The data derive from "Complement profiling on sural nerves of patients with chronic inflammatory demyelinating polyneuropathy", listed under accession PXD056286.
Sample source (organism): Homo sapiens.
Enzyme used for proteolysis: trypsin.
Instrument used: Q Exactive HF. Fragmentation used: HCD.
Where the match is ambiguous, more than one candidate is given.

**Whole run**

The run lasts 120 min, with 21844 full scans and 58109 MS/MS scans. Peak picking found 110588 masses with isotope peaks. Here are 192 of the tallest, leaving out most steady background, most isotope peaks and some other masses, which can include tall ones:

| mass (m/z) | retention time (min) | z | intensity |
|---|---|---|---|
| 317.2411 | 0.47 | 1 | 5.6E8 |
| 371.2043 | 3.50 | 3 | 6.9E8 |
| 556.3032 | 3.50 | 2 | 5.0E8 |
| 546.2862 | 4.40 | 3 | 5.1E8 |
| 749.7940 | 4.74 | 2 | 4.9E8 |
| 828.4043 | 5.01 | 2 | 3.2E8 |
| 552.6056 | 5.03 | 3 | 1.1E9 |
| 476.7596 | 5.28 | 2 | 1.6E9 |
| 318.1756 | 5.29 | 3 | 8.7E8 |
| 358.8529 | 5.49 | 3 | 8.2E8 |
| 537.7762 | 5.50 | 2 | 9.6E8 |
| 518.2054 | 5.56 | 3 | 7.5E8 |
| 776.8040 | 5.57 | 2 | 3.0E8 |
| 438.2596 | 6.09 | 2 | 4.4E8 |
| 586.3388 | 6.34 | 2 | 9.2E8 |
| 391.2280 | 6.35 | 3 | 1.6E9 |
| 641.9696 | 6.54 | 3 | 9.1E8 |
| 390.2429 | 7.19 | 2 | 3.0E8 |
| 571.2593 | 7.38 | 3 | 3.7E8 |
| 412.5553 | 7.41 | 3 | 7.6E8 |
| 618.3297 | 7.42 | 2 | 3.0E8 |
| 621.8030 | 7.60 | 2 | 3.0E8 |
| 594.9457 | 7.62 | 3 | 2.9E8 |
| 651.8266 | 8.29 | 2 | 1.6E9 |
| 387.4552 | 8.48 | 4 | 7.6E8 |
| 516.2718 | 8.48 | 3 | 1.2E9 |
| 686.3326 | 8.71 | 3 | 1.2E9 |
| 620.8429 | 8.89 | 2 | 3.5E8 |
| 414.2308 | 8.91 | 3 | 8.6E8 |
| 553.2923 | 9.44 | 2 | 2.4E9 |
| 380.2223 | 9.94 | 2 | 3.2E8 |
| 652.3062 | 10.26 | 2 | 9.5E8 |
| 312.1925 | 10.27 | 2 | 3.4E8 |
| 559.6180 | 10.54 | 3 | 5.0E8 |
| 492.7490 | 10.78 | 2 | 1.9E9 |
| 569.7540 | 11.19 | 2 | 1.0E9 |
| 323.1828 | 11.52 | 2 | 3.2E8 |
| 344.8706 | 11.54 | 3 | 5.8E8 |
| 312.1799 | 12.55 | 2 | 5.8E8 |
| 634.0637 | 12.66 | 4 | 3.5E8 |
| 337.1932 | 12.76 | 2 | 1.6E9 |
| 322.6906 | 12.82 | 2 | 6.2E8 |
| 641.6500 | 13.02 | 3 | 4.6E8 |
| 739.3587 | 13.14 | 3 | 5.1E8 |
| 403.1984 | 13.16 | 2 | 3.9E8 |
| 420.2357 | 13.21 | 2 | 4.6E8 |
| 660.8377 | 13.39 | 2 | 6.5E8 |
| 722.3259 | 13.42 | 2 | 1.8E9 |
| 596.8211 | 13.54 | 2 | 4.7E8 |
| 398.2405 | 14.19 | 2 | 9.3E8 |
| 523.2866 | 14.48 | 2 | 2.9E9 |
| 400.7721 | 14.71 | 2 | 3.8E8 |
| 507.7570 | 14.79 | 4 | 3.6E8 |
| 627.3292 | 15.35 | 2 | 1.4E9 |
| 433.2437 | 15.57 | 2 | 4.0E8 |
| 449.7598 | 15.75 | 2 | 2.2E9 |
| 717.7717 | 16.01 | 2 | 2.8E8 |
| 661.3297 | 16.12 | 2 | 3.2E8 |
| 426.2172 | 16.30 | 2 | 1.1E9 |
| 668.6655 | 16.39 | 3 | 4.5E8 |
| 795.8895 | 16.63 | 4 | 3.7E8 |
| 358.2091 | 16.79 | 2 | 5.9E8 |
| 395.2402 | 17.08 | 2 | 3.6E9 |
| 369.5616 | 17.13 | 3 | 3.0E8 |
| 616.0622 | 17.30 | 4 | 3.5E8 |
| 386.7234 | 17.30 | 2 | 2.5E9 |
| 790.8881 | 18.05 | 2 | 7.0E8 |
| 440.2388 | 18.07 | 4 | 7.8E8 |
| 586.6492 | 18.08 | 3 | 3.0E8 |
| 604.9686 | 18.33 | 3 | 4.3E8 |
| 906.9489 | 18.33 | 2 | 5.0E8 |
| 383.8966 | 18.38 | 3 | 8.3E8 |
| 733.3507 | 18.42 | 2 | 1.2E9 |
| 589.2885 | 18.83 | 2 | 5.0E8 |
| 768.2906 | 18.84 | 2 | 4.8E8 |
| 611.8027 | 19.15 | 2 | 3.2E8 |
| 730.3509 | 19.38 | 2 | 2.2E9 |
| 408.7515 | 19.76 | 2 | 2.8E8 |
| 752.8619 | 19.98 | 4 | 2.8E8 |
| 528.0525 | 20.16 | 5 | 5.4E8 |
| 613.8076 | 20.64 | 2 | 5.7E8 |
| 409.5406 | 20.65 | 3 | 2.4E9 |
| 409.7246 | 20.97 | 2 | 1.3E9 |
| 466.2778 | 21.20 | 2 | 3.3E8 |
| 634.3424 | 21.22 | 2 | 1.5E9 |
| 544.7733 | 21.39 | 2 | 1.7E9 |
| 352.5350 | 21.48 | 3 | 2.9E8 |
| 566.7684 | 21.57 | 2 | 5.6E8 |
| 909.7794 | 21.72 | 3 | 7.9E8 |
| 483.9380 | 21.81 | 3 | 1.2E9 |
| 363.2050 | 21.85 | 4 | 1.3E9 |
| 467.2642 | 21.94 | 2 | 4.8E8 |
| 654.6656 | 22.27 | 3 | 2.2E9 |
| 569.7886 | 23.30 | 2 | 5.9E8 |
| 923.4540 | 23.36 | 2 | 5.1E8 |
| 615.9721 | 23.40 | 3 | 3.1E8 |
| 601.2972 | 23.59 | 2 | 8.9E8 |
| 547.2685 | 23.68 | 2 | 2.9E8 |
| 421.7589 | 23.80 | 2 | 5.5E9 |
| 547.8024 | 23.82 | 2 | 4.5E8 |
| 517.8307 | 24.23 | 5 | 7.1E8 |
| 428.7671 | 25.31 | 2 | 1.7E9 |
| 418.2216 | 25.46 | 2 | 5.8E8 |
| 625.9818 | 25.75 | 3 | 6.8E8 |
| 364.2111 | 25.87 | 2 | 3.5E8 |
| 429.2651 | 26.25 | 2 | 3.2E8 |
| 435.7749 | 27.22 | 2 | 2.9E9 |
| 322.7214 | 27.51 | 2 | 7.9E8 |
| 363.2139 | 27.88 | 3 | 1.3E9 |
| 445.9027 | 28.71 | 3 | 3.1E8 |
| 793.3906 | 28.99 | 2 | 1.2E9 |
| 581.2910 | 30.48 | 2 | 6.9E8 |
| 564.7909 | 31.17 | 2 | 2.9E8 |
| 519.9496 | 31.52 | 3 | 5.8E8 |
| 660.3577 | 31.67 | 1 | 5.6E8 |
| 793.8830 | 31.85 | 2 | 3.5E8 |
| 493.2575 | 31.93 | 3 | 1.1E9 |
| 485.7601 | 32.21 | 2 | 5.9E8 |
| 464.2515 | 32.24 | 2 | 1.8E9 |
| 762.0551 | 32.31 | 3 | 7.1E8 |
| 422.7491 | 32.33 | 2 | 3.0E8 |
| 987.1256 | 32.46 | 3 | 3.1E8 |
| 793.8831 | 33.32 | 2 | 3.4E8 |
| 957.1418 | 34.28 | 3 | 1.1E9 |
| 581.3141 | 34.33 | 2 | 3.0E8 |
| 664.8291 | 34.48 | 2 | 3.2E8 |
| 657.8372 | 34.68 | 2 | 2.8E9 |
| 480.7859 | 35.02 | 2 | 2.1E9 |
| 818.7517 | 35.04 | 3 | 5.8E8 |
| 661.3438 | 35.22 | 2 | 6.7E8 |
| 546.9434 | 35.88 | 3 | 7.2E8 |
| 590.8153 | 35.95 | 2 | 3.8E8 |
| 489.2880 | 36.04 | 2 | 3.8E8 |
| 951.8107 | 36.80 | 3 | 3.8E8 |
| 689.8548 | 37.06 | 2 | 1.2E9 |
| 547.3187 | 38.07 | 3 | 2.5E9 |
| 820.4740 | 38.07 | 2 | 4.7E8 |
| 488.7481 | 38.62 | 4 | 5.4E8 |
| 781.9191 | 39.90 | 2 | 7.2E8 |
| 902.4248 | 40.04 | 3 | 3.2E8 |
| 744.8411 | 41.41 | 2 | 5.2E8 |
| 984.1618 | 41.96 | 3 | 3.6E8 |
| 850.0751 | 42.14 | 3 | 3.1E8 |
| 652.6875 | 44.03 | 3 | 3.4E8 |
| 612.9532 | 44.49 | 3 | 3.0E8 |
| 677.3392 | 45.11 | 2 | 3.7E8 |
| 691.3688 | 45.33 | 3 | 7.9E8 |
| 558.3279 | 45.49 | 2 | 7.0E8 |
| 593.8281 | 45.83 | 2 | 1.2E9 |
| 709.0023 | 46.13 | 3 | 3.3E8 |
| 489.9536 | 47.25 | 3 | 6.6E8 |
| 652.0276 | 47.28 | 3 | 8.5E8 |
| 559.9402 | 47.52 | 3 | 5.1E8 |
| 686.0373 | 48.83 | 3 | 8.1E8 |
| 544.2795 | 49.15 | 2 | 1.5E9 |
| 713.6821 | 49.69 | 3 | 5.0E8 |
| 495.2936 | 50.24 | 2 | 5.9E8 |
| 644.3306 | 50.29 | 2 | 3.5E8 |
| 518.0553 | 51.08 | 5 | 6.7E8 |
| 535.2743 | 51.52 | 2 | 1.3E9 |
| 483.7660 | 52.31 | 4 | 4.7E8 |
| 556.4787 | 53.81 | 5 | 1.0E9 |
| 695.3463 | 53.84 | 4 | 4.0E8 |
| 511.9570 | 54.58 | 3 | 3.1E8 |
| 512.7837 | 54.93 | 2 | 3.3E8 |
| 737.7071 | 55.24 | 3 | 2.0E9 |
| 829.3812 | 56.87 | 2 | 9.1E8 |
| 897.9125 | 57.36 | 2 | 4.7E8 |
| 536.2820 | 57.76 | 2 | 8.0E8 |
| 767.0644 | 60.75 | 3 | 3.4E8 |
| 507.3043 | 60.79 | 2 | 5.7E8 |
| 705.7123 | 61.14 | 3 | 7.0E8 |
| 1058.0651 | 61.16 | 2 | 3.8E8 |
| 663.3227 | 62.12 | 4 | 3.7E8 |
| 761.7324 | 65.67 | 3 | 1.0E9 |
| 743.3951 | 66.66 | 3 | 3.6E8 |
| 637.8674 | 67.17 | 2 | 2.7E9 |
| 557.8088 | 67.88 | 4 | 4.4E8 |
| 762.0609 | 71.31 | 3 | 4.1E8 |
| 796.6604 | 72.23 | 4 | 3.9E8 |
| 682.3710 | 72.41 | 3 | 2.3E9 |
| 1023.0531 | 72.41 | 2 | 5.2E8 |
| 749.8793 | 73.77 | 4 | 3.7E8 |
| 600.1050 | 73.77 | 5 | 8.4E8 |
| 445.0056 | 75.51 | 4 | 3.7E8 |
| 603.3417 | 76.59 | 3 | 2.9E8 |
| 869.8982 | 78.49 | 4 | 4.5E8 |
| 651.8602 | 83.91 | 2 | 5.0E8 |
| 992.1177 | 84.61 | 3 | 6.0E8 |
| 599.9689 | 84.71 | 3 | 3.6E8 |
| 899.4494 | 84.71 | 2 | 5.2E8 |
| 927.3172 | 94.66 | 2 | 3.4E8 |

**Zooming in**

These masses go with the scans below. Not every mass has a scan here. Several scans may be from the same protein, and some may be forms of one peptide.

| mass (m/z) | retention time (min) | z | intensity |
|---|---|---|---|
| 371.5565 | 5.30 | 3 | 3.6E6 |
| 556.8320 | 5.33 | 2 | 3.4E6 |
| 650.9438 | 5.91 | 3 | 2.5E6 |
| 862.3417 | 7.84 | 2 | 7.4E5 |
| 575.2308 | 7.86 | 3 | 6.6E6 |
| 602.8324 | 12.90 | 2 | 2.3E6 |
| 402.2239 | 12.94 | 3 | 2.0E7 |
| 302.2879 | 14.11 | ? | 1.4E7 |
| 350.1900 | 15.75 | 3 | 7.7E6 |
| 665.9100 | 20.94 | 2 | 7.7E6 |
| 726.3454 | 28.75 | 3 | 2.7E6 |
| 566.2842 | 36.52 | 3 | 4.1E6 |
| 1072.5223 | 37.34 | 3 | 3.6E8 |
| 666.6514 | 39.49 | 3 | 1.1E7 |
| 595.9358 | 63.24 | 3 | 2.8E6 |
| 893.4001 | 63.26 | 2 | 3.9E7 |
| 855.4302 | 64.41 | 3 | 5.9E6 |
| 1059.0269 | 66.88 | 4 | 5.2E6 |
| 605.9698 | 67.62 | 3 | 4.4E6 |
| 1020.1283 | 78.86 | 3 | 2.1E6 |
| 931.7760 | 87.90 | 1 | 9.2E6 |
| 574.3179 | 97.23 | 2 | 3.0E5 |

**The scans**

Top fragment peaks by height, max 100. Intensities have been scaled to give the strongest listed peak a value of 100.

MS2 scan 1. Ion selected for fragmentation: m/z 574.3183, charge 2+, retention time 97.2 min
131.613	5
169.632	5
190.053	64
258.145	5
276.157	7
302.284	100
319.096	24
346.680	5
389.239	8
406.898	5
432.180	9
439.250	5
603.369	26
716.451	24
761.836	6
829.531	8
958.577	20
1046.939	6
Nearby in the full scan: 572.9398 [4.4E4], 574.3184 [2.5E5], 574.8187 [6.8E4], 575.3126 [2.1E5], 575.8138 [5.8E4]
Ranking: {"[Acetyl]-M[Oxidation]ELITILEK": 0.99}
Protein: Importin subunit beta-1 (KPNB1, Q14974)
Marked peaks: 276.157 -> y2, 389.239 -> y3, 603.369 -> y5, 716.451 -> y6, 829.531 -> y7, 958.577 -> y8, 190.053 -> b1, 319.096 -> b2, 432.180 -> b3, 258.145 -> y2-H2O

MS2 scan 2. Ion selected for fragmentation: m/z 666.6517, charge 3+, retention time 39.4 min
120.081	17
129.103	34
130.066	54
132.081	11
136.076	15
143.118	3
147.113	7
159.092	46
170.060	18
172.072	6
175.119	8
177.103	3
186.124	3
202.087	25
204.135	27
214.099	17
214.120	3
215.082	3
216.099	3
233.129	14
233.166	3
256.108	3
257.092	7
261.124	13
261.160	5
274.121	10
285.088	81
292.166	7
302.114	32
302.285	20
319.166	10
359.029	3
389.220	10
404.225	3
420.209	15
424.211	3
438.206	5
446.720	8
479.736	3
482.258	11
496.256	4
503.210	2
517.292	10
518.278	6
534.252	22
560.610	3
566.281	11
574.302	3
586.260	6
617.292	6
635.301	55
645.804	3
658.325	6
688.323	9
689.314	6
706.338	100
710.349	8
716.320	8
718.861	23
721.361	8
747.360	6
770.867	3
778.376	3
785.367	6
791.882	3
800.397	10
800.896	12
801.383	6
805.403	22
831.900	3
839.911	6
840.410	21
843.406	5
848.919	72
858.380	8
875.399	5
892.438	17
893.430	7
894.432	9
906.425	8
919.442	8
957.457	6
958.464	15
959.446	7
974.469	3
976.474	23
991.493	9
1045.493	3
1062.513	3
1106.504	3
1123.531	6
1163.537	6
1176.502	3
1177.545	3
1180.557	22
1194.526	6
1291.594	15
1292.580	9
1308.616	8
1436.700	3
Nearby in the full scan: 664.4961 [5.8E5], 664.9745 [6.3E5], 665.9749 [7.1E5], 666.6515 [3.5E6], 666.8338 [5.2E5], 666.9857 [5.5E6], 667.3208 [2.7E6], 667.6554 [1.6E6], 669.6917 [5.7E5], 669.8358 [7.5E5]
Ranking: {"WDPYKQGFGNVATNTDGK": 0.99}
Protein: Fibrinogen beta chain (FGB, P02675)
Marked peaks: 147.113 -> y1, 204.135 -> y2, 319.166 -> y3, 420.209 -> y4, 534.252 -> y5, 635.301 -> y6, 706.338 -> y7, 805.403 -> y8, 919.442 -> y9, 976.474 -> y10, 1123.531 -> y11, 1180.557 -> y12, 1308.616 -> y13, 1436.700 -> y14, 718.861 -> y14++, 800.397 -> y15++, 848.919 -> y16++, 566.281 -> y16+++, 906.425 -> y17++, 302.114 -> b2, 875.399 -> b7, 438.206 -> b7++, 840.410 -> b15++, 129.103 -> y1-H2O, 186.124 -> y2-H2O, 617.292 -> y6-H2O, 688.323 -> y7-H2O, 689.314 -> y7-NH3, 958.464 -> y10-H2O, 959.446 -> y10-NH3, 479.736 -> y10-H2O++, 1106.504 -> y11-NH3, 1163.537 -> y12-NH3, 1291.594 -> y13-NH3, 645.804 -> y13-H2O++, 710.349 -> y14-NH3++, 791.882 -> y15-NH3++, 839.911 -> y16-H2O++, 858.380 -> b7-NH3, 1176.502 -> b10-NH3, 274.121 -> a2, 172.072 -> internal GN, 214.120 -> internal NV, 216.099 -> internal TN, 233.129 -> internal PY-CO, 261.124 -> internal PY, 292.166 -> internal YK, 389.220 -> internal PYK, 574.302 -> internal PYKQG, 120.081 -> immonium F, 136.076 -> immonium Y, 159.092 -> immonium W, 800.896 -> y15++ M+1

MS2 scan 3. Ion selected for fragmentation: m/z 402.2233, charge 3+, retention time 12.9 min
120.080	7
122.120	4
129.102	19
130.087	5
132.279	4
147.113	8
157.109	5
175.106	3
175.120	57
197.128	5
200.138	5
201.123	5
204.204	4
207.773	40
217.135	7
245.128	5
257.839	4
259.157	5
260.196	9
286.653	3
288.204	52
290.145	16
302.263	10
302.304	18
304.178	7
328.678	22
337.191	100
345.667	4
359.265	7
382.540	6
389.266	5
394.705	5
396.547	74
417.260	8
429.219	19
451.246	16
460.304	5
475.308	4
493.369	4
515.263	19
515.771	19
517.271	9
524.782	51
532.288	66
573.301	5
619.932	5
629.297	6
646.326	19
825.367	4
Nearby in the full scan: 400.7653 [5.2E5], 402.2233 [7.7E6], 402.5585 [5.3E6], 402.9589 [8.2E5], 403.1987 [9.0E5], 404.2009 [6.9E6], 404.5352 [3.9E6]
Ranking: {"RFIDNLRDR": 0.99}
Protein: Collagen alpha-1(VI) chain (COL6A1, P12109)
Marked peaks: 175.120 -> y1, 290.145 -> y2, 337.191 -> y5++, 394.705 -> y6++, 451.246 -> y7++, 524.782 -> y8++, 304.178 -> b2, 417.260 -> b3, 532.288 -> b4, 646.326 -> b5, 515.771 -> b8++, 157.109 -> y1-H2O, 429.219 -> y3-NH3, 328.678 -> y5-NH3++, 515.263 -> b4-NH3, 629.297 -> b5-NH3, 389.266 -> a3, 396.547 -> precursor-NH3+++, 120.080 -> immonium F

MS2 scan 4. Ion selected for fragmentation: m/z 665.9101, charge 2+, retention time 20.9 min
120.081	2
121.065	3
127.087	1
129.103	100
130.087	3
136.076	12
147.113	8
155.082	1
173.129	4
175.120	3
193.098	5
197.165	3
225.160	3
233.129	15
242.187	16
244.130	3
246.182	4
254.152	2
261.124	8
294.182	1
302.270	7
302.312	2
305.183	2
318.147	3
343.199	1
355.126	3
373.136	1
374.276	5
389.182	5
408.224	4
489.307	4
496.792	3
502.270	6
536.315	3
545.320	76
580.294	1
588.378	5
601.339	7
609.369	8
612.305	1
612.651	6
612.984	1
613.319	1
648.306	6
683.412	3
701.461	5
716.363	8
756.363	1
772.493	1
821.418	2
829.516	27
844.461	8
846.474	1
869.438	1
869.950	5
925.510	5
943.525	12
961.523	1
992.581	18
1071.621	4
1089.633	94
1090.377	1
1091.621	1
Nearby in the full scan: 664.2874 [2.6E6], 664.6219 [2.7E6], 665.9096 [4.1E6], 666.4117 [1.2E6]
Ranking: {"LKPYGALVDKVK": 0.99}
Protein: Collagen alpha-1(VI) chain (COL6A1, P12109)
Marked peaks: 147.113 -> y1, 246.182 -> y2, 374.276 -> y3, 489.307 -> y4, 588.378 -> y5, 701.461 -> y6, 772.493 -> y7, 829.516 -> y8, 992.581 -> y9, 496.792 -> y9++, 1089.633 -> y10, 545.320 -> y10++, 609.369 -> y11++, 242.187 -> b2, 129.103 -> y1-H2O, 130.087 -> y1-NH3, 1071.621 -> y10-H2O, 536.315 -> y10-H2O++, 225.160 -> b2-NH3, 233.129 -> internal PY-CO, 244.130 -> internal DK, 261.124 -> internal PY, 318.147 -> internal PYG, 343.199 -> internal VDK, 389.182 -> internal PYGA, 502.270 -> internal PYGAL, 601.339 -> internal PYGALV, 136.076 -> immonium Y

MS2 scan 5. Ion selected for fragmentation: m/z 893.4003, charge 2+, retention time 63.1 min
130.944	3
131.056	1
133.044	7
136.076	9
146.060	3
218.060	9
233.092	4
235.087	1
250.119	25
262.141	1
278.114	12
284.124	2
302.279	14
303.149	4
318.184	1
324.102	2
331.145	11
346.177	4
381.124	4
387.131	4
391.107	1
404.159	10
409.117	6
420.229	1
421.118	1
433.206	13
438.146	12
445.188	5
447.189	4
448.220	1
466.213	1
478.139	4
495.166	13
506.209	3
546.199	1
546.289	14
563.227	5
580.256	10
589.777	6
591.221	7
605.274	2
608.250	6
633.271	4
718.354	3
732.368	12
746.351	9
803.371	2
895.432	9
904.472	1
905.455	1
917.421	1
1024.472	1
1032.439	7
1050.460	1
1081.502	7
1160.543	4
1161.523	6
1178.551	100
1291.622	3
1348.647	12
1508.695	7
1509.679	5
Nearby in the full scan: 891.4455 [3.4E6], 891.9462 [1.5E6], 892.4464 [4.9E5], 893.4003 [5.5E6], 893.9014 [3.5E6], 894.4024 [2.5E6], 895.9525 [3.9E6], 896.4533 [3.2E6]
Ranking: {"NYC[Carbamidomethyl]GLPGEYWLGNDK": 0.99}
Protein: Fibrinogen beta chain (FGB, P02675)
Marked peaks: 262.141 -> y2, 433.206 -> y4, 546.289 -> y5, 732.368 -> y6, 895.432 -> y7, 448.220 -> y7++, 1024.472 -> y8, 1081.502 -> y9, 1178.551 -> y10, 589.777 -> y10++, 1291.622 -> y11, 1348.647 -> y12, 1508.695 -> y13, 278.114 -> b2, 438.146 -> b3, 495.166 -> b4, 608.250 -> b5, 1160.543 -> y10-H2O, 1161.523 -> y10-NH3, 421.118 -> b3-NH3, 478.139 -> b4-NH3, 591.221 -> b5-NH3, 250.119 -> a2, 580.256 -> a5, 218.060 -> internal C[Carbamidomethyl]G, 284.124 -> internal PGE, 324.102 -> internal YC[Carbamidomethyl], 331.145 -> internal C[Carbamidomethyl]GL, 381.124 -> internal YC[Carbamidomethyl]G, 447.189 -> internal PGEY, 633.271 -> internal PGEYW, 746.351 -> internal PGEYWL, 133.044 -> immonium C(cam), 136.076 -> immonium Y

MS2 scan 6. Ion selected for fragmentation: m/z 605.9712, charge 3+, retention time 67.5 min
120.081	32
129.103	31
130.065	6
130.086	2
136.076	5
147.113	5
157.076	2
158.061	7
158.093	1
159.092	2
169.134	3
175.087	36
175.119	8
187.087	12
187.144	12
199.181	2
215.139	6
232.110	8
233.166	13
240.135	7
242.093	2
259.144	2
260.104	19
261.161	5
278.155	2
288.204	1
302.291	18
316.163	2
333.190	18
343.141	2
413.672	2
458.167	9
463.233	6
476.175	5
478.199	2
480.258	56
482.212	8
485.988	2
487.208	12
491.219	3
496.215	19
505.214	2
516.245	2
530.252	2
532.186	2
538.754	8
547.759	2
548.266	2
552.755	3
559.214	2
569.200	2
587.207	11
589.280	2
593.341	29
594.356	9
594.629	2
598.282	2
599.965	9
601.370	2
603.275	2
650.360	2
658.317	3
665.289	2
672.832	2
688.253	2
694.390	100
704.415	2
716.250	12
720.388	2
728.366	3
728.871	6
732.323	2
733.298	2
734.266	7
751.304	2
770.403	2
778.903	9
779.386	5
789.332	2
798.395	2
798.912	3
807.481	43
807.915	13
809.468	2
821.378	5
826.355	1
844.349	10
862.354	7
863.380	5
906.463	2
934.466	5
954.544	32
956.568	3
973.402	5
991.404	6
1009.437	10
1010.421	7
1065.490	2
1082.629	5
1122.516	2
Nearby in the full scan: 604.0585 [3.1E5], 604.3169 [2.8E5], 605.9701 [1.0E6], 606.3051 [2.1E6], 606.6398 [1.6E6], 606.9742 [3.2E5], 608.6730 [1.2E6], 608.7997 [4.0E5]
Ranking: {"W[Oxidation]GTDEEKFITIFGTR": 0.65}
Protein: Annexin A5 (ANXA5, P08758), if the peptide is right
Marked peaks: 175.119 -> y1, 333.190 -> y3, 480.258 -> y4, 593.341 -> y5, 694.390 -> y6, 807.481 -> y7, 954.544 -> y8, 1082.629 -> y9, 728.366 -> y12++, 778.903 -> y13++, 260.104 -> b2, 476.175 -> b4, 734.266 -> b6, 862.354 -> b7, 1009.437 -> b8, 505.214 -> b8++, 1122.516 -> b9, 821.378 -> b14++, 158.093 -> y1-NH3, 259.144 -> y2-NH3, 316.163 -> y3-NH3, 463.233 -> y4-NH3, 770.403 -> y13-NH3++, 798.395 -> y14-H2O++, 798.912 -> y14-NH3++, 242.093 -> b2-H2O, 343.141 -> b3-H2O, 458.167 -> b4-H2O, 587.207 -> b5-H2O, 716.250 -> b6-H2O, 844.349 -> b7-H2O, 991.404 -> b8-H2O, 496.215 -> b8-H2O++, 552.755 -> b9-H2O++, 603.275 -> b10-H2O++, 175.087 -> a1, 232.110 -> a2, 599.965 -> precursor-H2O+++, 187.144 -> internal IT-CO, 215.139 -> internal IT, 233.166 -> internal FI-CO, 261.161 -> internal FI, 120.081 -> immonium F, 159.092 -> immonium W

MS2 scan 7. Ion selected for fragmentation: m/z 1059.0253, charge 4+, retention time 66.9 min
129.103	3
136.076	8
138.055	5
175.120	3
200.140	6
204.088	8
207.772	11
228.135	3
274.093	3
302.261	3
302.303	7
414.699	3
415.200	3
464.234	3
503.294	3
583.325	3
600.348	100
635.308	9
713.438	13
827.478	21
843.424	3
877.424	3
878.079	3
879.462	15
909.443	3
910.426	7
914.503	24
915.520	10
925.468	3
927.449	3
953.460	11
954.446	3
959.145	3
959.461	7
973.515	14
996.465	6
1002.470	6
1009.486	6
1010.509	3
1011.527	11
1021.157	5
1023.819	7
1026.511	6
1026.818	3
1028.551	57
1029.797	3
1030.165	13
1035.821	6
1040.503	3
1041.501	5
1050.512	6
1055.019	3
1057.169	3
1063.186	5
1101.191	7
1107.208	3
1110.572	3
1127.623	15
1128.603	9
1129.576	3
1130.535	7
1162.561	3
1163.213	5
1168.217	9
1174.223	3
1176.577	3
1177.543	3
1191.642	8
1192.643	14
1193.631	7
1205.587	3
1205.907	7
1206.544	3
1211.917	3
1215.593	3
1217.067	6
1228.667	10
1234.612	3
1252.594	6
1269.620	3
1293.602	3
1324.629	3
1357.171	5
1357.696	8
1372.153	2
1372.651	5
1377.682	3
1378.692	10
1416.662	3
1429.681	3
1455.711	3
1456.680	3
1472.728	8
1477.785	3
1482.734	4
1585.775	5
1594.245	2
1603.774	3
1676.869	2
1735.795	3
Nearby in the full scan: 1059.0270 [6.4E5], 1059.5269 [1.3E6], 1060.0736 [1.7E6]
Ranking: {"QVKDNENVVNEYSSELEKHQLYIDETVNSNIPTNLR at M+1": 0.50, "QVKDNENVVNEYSSELEKHQ[Deamidated]LYIDETVNSNIPTNLR": 0.35}
The extra dalton could be deamidation or an isotope peak.
Protein: Fibrinogen beta chain (FGB, P02675)
Marked peaks under the best match: 175.120 -> y1, 503.294 -> y4, 600.348 -> y5, 713.438 -> y6, 827.478 -> y7, 914.503 -> y8, 1028.551 -> y9, 1127.623 -> y10, 1228.667 -> y11, 1357.696 -> y12, 1472.728 -> y13, 1357.171 -> y23++, 1603.774 -> y27++, 228.135 -> b2, 414.699 -> b7++, 927.449 -> b8, 464.234 -> b8++, 1026.511 -> b9, 1269.620 -> b11, 635.308 -> b11++, 1735.795 -> b15, 959.145 -> b24+++, 1035.821 -> b26+++, 583.325 -> y5-NH3, 1011.527 -> y9-NH3, 1110.572 -> y10-NH3, 1455.711 -> y13-NH3, 1055.019 -> y18-H2O++, 909.443 -> b8-H2O, 910.426 -> b8-NH3, 1009.486 -> b9-NH3, 1252.594 -> b11-NH3, 1177.543 -> b20-NH3++, 1372.153 -> b23-NH3++, 1429.681 -> b24-NH3++, 1594.245 -> b27-NH3++, 200.140 -> a2, 136.076 -> immonium Y, 415.200 -> b7++ M+1, 1372.651 -> b23-NH3++ M+1

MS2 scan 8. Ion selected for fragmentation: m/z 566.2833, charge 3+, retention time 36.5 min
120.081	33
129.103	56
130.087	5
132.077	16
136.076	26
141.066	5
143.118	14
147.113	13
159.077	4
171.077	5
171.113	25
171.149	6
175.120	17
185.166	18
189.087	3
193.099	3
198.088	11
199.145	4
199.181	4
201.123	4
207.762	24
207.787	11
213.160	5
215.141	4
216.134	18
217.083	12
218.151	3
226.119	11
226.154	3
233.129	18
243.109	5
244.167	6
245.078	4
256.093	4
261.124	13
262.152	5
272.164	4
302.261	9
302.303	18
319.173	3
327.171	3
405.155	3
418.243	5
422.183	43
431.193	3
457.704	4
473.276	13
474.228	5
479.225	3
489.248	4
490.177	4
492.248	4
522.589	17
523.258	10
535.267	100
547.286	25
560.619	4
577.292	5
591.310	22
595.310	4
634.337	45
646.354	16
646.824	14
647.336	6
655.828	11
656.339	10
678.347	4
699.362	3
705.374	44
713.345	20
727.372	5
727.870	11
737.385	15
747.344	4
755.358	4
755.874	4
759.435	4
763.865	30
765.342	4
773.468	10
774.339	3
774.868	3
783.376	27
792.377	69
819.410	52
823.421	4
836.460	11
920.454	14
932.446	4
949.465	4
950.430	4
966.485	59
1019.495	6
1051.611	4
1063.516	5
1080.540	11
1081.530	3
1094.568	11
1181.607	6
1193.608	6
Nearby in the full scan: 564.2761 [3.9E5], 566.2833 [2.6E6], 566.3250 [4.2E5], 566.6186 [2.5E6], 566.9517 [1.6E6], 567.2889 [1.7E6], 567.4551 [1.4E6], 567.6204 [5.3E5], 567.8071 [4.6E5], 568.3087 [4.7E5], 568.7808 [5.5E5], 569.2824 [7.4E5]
Ranking: {"LGTDESKFNAVLC[Carbamidomethyl]SR": 0.99}
Protein: Annexin A11 (ANXA11, P50995)
Marked peaks: 175.120 -> y1, 262.152 -> y2, 422.183 -> y3, 535.267 -> y4, 634.337 -> y5, 705.374 -> y6, 819.410 -> y7, 966.485 -> y8, 1094.568 -> y9, 1181.607 -> y10, 591.310 -> y10++, 655.828 -> y11++, 713.345 -> y12++, 763.865 -> y13++, 792.377 -> y14++, 171.113 -> b2, 272.164 -> b3, 1063.516 -> b10, 405.155 -> y3-NH3, 949.465 -> y8-NH3, 646.824 -> y11-H2O++, 755.358 -> y13-NH3++, 783.376 -> y14-H2O++, 523.258 -> b10-H2O++, 143.118 -> a2, 244.167 -> a3, 141.066 -> internal GT-H2O, 159.077 -> internal GT, 185.166 -> internal VL-CO, 189.087 -> internal TD-CO, 213.160 -> internal VL, 216.134 -> internal SK, 217.083 -> internal TD, 245.078 -> internal DE, 492.248 -> internal ESKF, 120.081 -> immonium F

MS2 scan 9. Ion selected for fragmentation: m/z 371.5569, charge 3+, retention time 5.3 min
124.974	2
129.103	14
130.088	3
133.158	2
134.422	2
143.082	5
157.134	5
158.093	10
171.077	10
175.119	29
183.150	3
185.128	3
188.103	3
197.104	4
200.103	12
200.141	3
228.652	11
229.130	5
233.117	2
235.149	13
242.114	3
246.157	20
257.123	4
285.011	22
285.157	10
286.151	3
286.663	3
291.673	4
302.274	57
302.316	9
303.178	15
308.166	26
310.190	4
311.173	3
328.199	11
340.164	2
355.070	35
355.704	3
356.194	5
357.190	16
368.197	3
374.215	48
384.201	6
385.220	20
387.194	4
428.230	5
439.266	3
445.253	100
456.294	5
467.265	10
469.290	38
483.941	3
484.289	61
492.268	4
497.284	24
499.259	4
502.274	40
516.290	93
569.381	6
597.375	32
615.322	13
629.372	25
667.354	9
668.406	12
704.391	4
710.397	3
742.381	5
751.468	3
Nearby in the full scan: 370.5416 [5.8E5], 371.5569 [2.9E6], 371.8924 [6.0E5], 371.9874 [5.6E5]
Ranking: {"KAQGVLAAQAR": 0.99}
Protein: Laminin subunit beta-2 (LAMB2, P55268)
Marked peaks: 175.119 -> y1, 246.157 -> y2, 374.215 -> y3, 445.253 -> y4, 516.290 -> y5, 629.372 -> y6, 200.141 -> b2, 328.199 -> b3, 385.220 -> b4, 484.289 -> b5, 597.375 -> b6, 668.406 -> b7, 158.093 -> y1-NH3, 229.130 -> y2-NH3, 357.190 -> y3-NH3, 428.230 -> y4-NH3, 499.259 -> y5-NH3, 310.190 -> b3-H2O, 311.173 -> b3-NH3, 368.197 -> b4-NH3, 467.265 -> b5-NH3, 456.294 -> a5, 569.381 -> a6, 143.082 -> internal AA, 157.134 -> internal LA-CO, 185.128 -> internal LA, 200.103 -> internal AQ, 257.123 -> internal AQG, 285.157 -> internal QGV, 356.194 -> internal AQGV

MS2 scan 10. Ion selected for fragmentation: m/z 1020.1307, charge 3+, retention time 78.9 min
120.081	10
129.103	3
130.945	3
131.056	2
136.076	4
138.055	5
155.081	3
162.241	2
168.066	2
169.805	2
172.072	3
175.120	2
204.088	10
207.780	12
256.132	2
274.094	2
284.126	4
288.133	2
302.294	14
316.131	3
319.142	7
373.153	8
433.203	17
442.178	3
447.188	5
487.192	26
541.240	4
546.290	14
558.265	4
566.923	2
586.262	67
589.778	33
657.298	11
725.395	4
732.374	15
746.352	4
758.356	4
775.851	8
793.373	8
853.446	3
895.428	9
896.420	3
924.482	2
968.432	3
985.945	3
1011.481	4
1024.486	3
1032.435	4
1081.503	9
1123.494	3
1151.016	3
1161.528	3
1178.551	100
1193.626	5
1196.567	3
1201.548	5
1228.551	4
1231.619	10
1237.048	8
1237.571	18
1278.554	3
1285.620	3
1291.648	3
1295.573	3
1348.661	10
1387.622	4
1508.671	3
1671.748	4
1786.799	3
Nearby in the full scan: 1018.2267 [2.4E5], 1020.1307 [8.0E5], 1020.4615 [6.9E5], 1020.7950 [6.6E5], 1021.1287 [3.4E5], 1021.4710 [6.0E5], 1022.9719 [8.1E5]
Relative to scan 5, the neutral mass is about 1272.58 Da heavier. Shared peaks include scan 5's y7, y8, y9, y10, y10++, y11, y12 and y13.
Ranking: {"[Gln->pyro-Glu]-QGFGNVATNTDGKNYC[Carbamidomethyl]GLPGEYWLGNDK": 0.99}
Protein: Fibrinogen beta chain (FGB, P02675)
Marked peaks: 433.203 -> y4, 546.290 -> y5, 732.374 -> y6, 895.428 -> y7, 1024.486 -> y8, 1081.503 -> y9, 1178.551 -> y10, 589.778 -> y10++, 1291.648 -> y11, 1348.661 -> y12, 1508.671 -> y13, 1671.748 -> y14, 985.945 -> y17++, 1151.016 -> y20++, 1201.548 -> y21++, 1237.048 -> y22++, 316.131 -> b3, 373.153 -> b4, 487.192 -> b5, 586.262 -> b6, 657.298 -> b7, 758.356 -> b8, 1387.622 -> b14, 775.851 -> b15++, 129.103 -> y1-H2O, 1161.528 -> y10-NH3, 1228.551 -> y22-NH3++, 288.133 -> a3, 558.265 -> a6, 155.081 -> internal PG, 172.072 -> internal GN, 284.126 -> internal PGE, 319.142 -> internal FGN, 447.188 -> internal PGEY, 746.352 -> internal PGEYWL, 120.081 -> immonium F, 136.076 -> immonium Y

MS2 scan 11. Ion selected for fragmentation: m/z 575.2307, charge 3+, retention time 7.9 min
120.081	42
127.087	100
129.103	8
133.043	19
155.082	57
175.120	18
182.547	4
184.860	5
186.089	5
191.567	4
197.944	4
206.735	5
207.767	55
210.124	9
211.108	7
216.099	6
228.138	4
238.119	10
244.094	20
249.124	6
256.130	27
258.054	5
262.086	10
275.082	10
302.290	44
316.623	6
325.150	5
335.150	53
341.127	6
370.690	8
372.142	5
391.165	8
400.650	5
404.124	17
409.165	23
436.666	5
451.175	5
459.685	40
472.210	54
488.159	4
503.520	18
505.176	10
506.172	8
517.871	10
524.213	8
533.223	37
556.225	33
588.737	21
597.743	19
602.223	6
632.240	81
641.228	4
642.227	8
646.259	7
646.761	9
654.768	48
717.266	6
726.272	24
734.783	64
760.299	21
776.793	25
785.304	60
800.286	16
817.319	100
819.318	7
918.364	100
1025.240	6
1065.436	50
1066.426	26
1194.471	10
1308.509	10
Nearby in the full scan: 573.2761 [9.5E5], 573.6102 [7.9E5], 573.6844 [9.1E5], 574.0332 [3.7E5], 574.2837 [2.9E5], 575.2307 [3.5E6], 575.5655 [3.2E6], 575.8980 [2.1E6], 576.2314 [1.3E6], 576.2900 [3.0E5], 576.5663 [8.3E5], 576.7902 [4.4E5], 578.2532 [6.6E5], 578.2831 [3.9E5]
Ranking: {"GPTC[Carbamidomethyl]NEFTGQC[Carbamidomethyl]HC[Carbamidomethyl]R": 0.99}
Protein: Laminin subunit beta-2 (LAMB2, P55268)
Marked peaks: 175.120 -> y1, 335.150 -> y2, 472.210 -> y3, 632.240 -> y4, 316.623 -> y4++, 760.299 -> y5, 817.319 -> y6, 409.165 -> y6++, 918.364 -> y7, 459.685 -> y7++, 1065.436 -> y8, 533.223 -> y8++, 1194.471 -> y9, 597.743 -> y9++, 1308.509 -> y10, 654.768 -> y10++, 734.783 -> y11++, 785.304 -> y12++, 556.225 -> y13+++, 155.082 -> b2, 256.130 -> b3, 372.142 -> y5-NH3++, 800.286 -> y6-NH3, 400.650 -> y6-NH3++, 451.175 -> y7-NH3++, 524.213 -> y8-H2O++, 588.737 -> y9-H2O++, 646.259 -> y10-NH3++, 726.272 -> y11-NH3++, 776.793 -> y12-NH3++, 238.119 -> b3-H2O, 641.228 -> b6-H2O, 642.227 -> b6-NH3, 127.087 -> a2, 228.138 -> a3, 186.089 -> internal GQ, 216.099 -> internal NE-CO, 244.094 -> internal NE, 249.124 -> internal FT, 262.086 -> internal TC[Carbamidomethyl], 275.082 -> internal C[Carbamidomethyl]N, 391.165 -> internal NEF, 404.124 -> internal C[Carbamidomethyl]NE, 602.223 -> internal PTC[Carbamidomethyl]NE, 120.081 -> immonium F, 133.043 -> immonium C(cam), 646.761 -> y10-NH3++ M+1

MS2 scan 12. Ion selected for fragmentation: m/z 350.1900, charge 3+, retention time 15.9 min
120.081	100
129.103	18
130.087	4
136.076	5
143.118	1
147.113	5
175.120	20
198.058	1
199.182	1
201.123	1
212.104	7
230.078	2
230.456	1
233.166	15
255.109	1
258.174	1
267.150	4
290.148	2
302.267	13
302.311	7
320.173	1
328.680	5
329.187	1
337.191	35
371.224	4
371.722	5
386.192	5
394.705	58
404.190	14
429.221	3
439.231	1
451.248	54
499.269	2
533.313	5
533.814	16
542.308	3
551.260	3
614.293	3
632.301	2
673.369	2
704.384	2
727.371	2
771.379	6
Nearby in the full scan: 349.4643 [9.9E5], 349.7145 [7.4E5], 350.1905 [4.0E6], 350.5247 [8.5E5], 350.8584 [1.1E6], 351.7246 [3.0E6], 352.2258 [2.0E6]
Relative to scan 3, the neutral mass is about 156.10 Da lighter. Recurring here: scan 3's y1, y2, y5++, y6++ and y7++.
Ranking: {"FIDNLRDR": 0.99}
Protein: Collagen alpha-1(VI) chain (COL6A1, P12109) (or a close relative)
Marked peaks: 175.120 -> y1, 290.148 -> y2, 337.191 -> y5++, 394.705 -> y6++, 451.248 -> y7++, 429.221 -> y3-NH3, 542.308 -> y4-NH3, 328.680 -> y5-NH3++, 771.379 -> y6-NH3, 386.192 -> y6-NH3++, 233.166 -> a2, 230.078 -> internal DN, 120.081 -> immonium F

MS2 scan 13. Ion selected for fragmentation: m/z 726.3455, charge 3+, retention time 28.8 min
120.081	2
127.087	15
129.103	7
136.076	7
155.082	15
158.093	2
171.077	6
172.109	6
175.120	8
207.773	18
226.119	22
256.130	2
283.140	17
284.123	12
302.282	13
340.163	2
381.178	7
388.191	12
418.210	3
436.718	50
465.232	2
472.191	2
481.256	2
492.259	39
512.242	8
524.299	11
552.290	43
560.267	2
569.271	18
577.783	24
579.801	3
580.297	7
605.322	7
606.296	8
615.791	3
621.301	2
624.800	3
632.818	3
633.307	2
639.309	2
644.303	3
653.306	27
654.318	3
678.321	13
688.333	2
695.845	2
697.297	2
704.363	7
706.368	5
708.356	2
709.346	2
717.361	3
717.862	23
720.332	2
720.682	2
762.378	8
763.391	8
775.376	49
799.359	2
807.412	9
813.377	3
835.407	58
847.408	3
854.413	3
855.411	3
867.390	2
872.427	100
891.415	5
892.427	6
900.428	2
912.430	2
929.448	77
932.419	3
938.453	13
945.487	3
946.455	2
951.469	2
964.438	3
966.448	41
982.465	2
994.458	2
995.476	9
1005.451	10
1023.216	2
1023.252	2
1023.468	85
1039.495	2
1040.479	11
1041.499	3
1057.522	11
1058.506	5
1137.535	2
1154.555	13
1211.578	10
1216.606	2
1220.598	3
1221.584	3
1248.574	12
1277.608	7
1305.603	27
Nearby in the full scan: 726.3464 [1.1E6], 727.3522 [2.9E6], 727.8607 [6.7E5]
Ranking: {"RGPP[Oxidation]GAPGEMGPQGPPGEP[Oxidation]GFR": 0.70}
Protein: Collagen alpha-2(IV) chain (COL4A2, P08572), if the peptide is right
Marked peaks: 175.120 -> y1, 492.259 -> y4, 621.301 -> y5, 678.321 -> y6, 775.376 -> y7, 388.191 -> y7++, 872.427 -> y8, 436.718 -> y8++, 929.448 -> y9, 465.232 -> y9++, 1057.522 -> y10, 1154.555 -> y11, 577.783 -> y11++, 1211.578 -> y12, 606.296 -> y12++, 813.377 -> y16++, 982.465 -> y20++, 481.256 -> b5, 552.290 -> b6, 706.368 -> b8, 835.407 -> b9, 418.210 -> b9++, 966.448 -> b10, 1023.468 -> b11, 512.242 -> b11++, 1248.574 -> b13, 624.800 -> b13++, 1305.603 -> b14, 653.306 -> b14++, 158.093 -> y1-NH3, 854.413 -> y8-H2O, 855.411 -> y8-NH3, 912.430 -> y9-NH3, 1039.495 -> y10-H2O, 1040.479 -> y10-NH3, 1137.535 -> y11-NH3, 569.271 -> y11-NH3++, 1005.451 -> b11-H2O, 615.791 -> b13-H2O++, 644.303 -> b14-H2O++, 891.415 -> b19-NH3++, 524.299 -> a6, 807.412 -> a9, 938.453 -> a10, 995.476 -> a11, 1277.608 -> a14, 720.332 -> precursor-H2O+++, 720.682 -> precursor-NH3+++, 127.087 -> internal GP-CO, 155.082 -> internal GP, 171.077 -> internal P[Oxidation]G, 226.119 -> internal PQ, 283.140 -> internal GPQ, 284.123 -> internal PGE, 340.163 -> internal GPQG, 381.178 -> internal PPGE, 120.081 -> immonium F

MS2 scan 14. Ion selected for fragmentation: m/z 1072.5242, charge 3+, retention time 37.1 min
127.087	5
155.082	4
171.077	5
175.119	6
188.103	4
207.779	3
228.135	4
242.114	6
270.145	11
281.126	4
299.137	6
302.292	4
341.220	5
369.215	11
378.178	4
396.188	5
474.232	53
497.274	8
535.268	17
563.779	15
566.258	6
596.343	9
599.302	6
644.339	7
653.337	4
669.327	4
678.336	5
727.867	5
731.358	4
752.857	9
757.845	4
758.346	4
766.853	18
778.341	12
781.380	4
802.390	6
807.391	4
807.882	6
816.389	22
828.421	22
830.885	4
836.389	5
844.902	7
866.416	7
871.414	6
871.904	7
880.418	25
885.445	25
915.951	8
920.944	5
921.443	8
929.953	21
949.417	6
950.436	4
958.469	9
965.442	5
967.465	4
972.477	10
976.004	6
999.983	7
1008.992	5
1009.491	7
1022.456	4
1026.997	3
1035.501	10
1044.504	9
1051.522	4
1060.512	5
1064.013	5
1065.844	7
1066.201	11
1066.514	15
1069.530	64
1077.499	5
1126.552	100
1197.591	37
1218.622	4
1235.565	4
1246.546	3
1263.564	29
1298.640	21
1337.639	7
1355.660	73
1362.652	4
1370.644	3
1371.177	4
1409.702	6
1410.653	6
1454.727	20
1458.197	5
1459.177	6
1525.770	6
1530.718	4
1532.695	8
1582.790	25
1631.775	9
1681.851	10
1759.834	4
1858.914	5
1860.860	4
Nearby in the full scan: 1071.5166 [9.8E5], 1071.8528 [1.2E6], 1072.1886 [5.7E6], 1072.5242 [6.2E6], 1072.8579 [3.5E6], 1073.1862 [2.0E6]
Ranking: no confident match

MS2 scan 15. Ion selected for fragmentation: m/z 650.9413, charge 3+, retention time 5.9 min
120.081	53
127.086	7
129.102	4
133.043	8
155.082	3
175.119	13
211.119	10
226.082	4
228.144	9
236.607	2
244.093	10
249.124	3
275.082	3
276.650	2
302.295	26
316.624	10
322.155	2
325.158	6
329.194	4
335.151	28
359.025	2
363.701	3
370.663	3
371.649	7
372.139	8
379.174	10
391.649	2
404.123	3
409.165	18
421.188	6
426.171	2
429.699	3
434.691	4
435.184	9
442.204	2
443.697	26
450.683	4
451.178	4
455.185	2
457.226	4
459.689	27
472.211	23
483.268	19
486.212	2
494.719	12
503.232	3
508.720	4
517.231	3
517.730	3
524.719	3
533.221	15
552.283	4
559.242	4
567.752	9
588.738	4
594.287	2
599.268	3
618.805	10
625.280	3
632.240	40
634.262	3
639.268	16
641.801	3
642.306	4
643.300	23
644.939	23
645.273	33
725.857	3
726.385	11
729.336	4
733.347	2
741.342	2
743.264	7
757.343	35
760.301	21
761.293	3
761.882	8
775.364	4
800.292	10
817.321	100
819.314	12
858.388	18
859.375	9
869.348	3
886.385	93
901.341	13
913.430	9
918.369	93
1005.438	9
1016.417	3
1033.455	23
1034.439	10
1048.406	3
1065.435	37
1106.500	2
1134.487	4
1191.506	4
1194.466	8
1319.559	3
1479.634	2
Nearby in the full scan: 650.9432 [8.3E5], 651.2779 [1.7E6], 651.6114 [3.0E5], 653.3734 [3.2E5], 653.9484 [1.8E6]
Relative to scan 11, this peptide measures about 227.13 Da heavier. Recurring here: that scan's y5, y6, y6++, y7, y7++, y8, y8++ and y9. Moved by the same mass: that scan's b3 to 483.268 (b5 here).
Ranking: {"ARGPTC[Carbamidomethyl]NEFTGQC[Carbamidomethyl]HC[Carbamidomethyl]R": 0.99}
Protein: Laminin subunit beta-2 (LAMB2, P55268)
Marked peaks: 175.119 -> y1, 335.151 -> y2, 472.211 -> y3, 236.607 -> y3++, 632.240 -> y4, 316.624 -> y4++, 760.301 -> y5, 817.321 -> y6, 409.165 -> y6++, 918.369 -> y7, 459.689 -> y7++, 1065.435 -> y8, 533.221 -> y8++, 1194.466 -> y9, 228.144 -> b2, 483.268 -> b5, 643.300 -> b6, 322.155 -> b6++, 757.343 -> b7, 379.174 -> b7++, 886.385 -> b8, 443.697 -> b8++, 1033.455 -> b9, 517.231 -> b9++, 1134.487 -> b10, 567.752 -> b10++, 455.185 -> y3-NH3, 743.264 -> y5-NH3, 372.139 -> y5-NH3++, 800.292 -> y6-NH3, 901.341 -> y7-NH3, 450.683 -> y7-H2O++, 451.178 -> y7-NH3++, 1048.406 -> y8-NH3, 588.738 -> y9-H2O++, 211.119 -> b2-NH3, 625.280 -> b6-H2O, 370.663 -> b7-NH3++, 869.348 -> b8-NH3, 434.691 -> b8-H2O++, 435.184 -> b8-NH3++, 1016.417 -> b9-NH3, 508.720 -> b9-NH3++, 559.242 -> b10-NH3++, 858.388 -> a8, 1106.500 -> a10, 644.939 -> precursor-H2O+++, 645.273 -> precursor-NH3+++, 127.086 -> internal GP-CO, 155.082 -> internal GP, 226.082 -> internal NE-H2O, 244.093 -> internal NE, 249.124 -> internal FT, 275.082 -> internal C[Carbamidomethyl]N, 404.123 -> internal C[Carbamidomethyl]NE, 120.081 -> immonium F, 133.043 -> immonium C(cam), 517.730 -> b9++ M+1

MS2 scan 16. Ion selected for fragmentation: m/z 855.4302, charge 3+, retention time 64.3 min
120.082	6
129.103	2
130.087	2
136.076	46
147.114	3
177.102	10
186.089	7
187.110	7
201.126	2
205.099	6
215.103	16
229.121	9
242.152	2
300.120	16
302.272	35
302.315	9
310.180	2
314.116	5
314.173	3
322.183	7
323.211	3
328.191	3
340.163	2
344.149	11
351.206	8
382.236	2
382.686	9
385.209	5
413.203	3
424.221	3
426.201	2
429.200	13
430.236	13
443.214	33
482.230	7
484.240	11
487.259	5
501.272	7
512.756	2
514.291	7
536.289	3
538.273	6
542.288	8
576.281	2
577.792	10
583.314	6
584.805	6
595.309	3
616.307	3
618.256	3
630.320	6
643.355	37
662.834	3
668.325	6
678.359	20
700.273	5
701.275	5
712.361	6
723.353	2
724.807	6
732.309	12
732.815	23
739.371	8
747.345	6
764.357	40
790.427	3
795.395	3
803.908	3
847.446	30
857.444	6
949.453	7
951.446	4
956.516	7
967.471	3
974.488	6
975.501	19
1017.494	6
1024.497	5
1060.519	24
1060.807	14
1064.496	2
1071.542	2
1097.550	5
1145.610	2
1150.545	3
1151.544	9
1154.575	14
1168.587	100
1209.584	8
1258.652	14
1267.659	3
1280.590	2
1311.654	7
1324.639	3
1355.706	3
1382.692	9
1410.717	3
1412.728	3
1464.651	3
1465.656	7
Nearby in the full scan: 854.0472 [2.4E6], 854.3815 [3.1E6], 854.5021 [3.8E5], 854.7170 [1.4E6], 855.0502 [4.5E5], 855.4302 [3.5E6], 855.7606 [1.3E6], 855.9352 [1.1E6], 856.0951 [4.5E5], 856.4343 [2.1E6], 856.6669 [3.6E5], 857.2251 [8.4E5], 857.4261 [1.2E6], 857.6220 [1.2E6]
Ranking: {"GQPGPVGPQGYNGPP[Oxidation]GLQGFP[Oxidation]GLQGR": 0.40}
Protein: Collagen alpha-2(IV) chain (COL4A2, P08572), if the peptide is right
Marked peaks: 643.355 -> y6, 322.183 -> y6++, 790.427 -> y7, 847.446 -> y8, 424.221 -> y8++, 975.501 -> y9, 1145.610 -> y11, 1258.652 -> y12, 1355.706 -> y13, 678.359 -> y13++, 1412.728 -> y14, 186.089 -> b2, 340.163 -> b4, 536.289 -> b6, 1209.584 -> b13, 1071.542 -> y10-NH3, 576.281 -> b7-NH3, 351.206 -> internal PGPV, 616.307 -> internal P[Oxidation]GLQGF, 120.082 -> immonium F, 136.076 -> immonium Y

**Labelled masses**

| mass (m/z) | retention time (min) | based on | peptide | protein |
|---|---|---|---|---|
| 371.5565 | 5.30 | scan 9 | KAQGVLAAQAR | LAMB2 |
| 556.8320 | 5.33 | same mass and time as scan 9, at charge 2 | KAQGVLAAQAR | LAMB2 |
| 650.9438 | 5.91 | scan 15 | ARGPTC[Carbamidomethyl]NEFTGQC[Carbamidomethyl]HC[Carbamidomethyl]R | LAMB2 |
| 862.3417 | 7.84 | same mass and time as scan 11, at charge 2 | GPTC[Carbamidomethyl]NEFTGQC[Carbamidomethyl]HC[Carbamidomethyl]R | LAMB2 |
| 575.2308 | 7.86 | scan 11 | GPTC[Carbamidomethyl]NEFTGQC[Carbamidomethyl]HC[Carbamidomethyl]R | LAMB2 |
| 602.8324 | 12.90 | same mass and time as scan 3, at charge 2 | RFIDNLRDR | COL6A1 |
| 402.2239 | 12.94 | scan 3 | RFIDNLRDR | COL6A1 |
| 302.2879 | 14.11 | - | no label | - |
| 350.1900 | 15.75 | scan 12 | FIDNLRDR | COL6A1 (or a close relative) |
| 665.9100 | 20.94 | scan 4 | LKPYGALVDKVK | COL6A1 |
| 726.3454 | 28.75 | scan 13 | RGPP[Oxidation]GAPGEMGPQGPPGEP[Oxidation]GFR (uncertain) | COL4A2, if the peptide is right |
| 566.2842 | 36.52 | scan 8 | LGTDESKFNAVLC[Carbamidomethyl]SR | ANXA11 |
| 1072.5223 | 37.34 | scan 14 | no label | - |
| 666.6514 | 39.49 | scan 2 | WDPYKQGFGNVATNTDGK | FGB |
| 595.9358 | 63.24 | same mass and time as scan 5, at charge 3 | NYC[Carbamidomethyl]GLPGEYWLGNDK | FGB |
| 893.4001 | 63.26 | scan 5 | NYC[Carbamidomethyl]GLPGEYWLGNDK | FGB |
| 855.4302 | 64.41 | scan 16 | GQPGPVGPQGYNGPP[Oxidation]GLQGFP[Oxidation]GLQGR (only a guess) | COL4A2, if the peptide is right |
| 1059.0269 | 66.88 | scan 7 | QVKDNENVVNEYSSELEKHQLYIDETVNSNIPTNLR at M+1 (uncertain) | FGB |
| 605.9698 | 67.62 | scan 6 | W[Oxidation]GTDEEKFITIFGTR (uncertain) | ANXA5, if the peptide is right |
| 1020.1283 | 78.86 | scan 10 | [Gln->pyro-Glu]-QGFGNVATNTDGKNYC[Carbamidomethyl]GLPGEYWLGNDK | FGB |
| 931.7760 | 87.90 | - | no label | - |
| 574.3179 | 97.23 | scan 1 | [Acetyl]-M[Oxidation]ELITILEK | KPNB1 |

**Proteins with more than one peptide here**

- Scans 2, 5, 7 and 10: 4 peptides of Fibrinogen beta chain (FGB, P02675). These scans cover residues 161-196 and 296-328 of its 491 residues.
- Scans 3, 4 and 12: 3 peptides of Collagen alpha-1(VI) chain (COL6A1, P12109). These scans cover residues 52-63 and 68-76 of its 1028 residues. 1 of the peptides could also come from a close relative.
- Scans 9, 11 and 15: 3 peptides of Laminin subunit beta-2 (LAMB2, P55268). These scans cover residues 1102-1117 and 1720-1730 of its 1798 residues.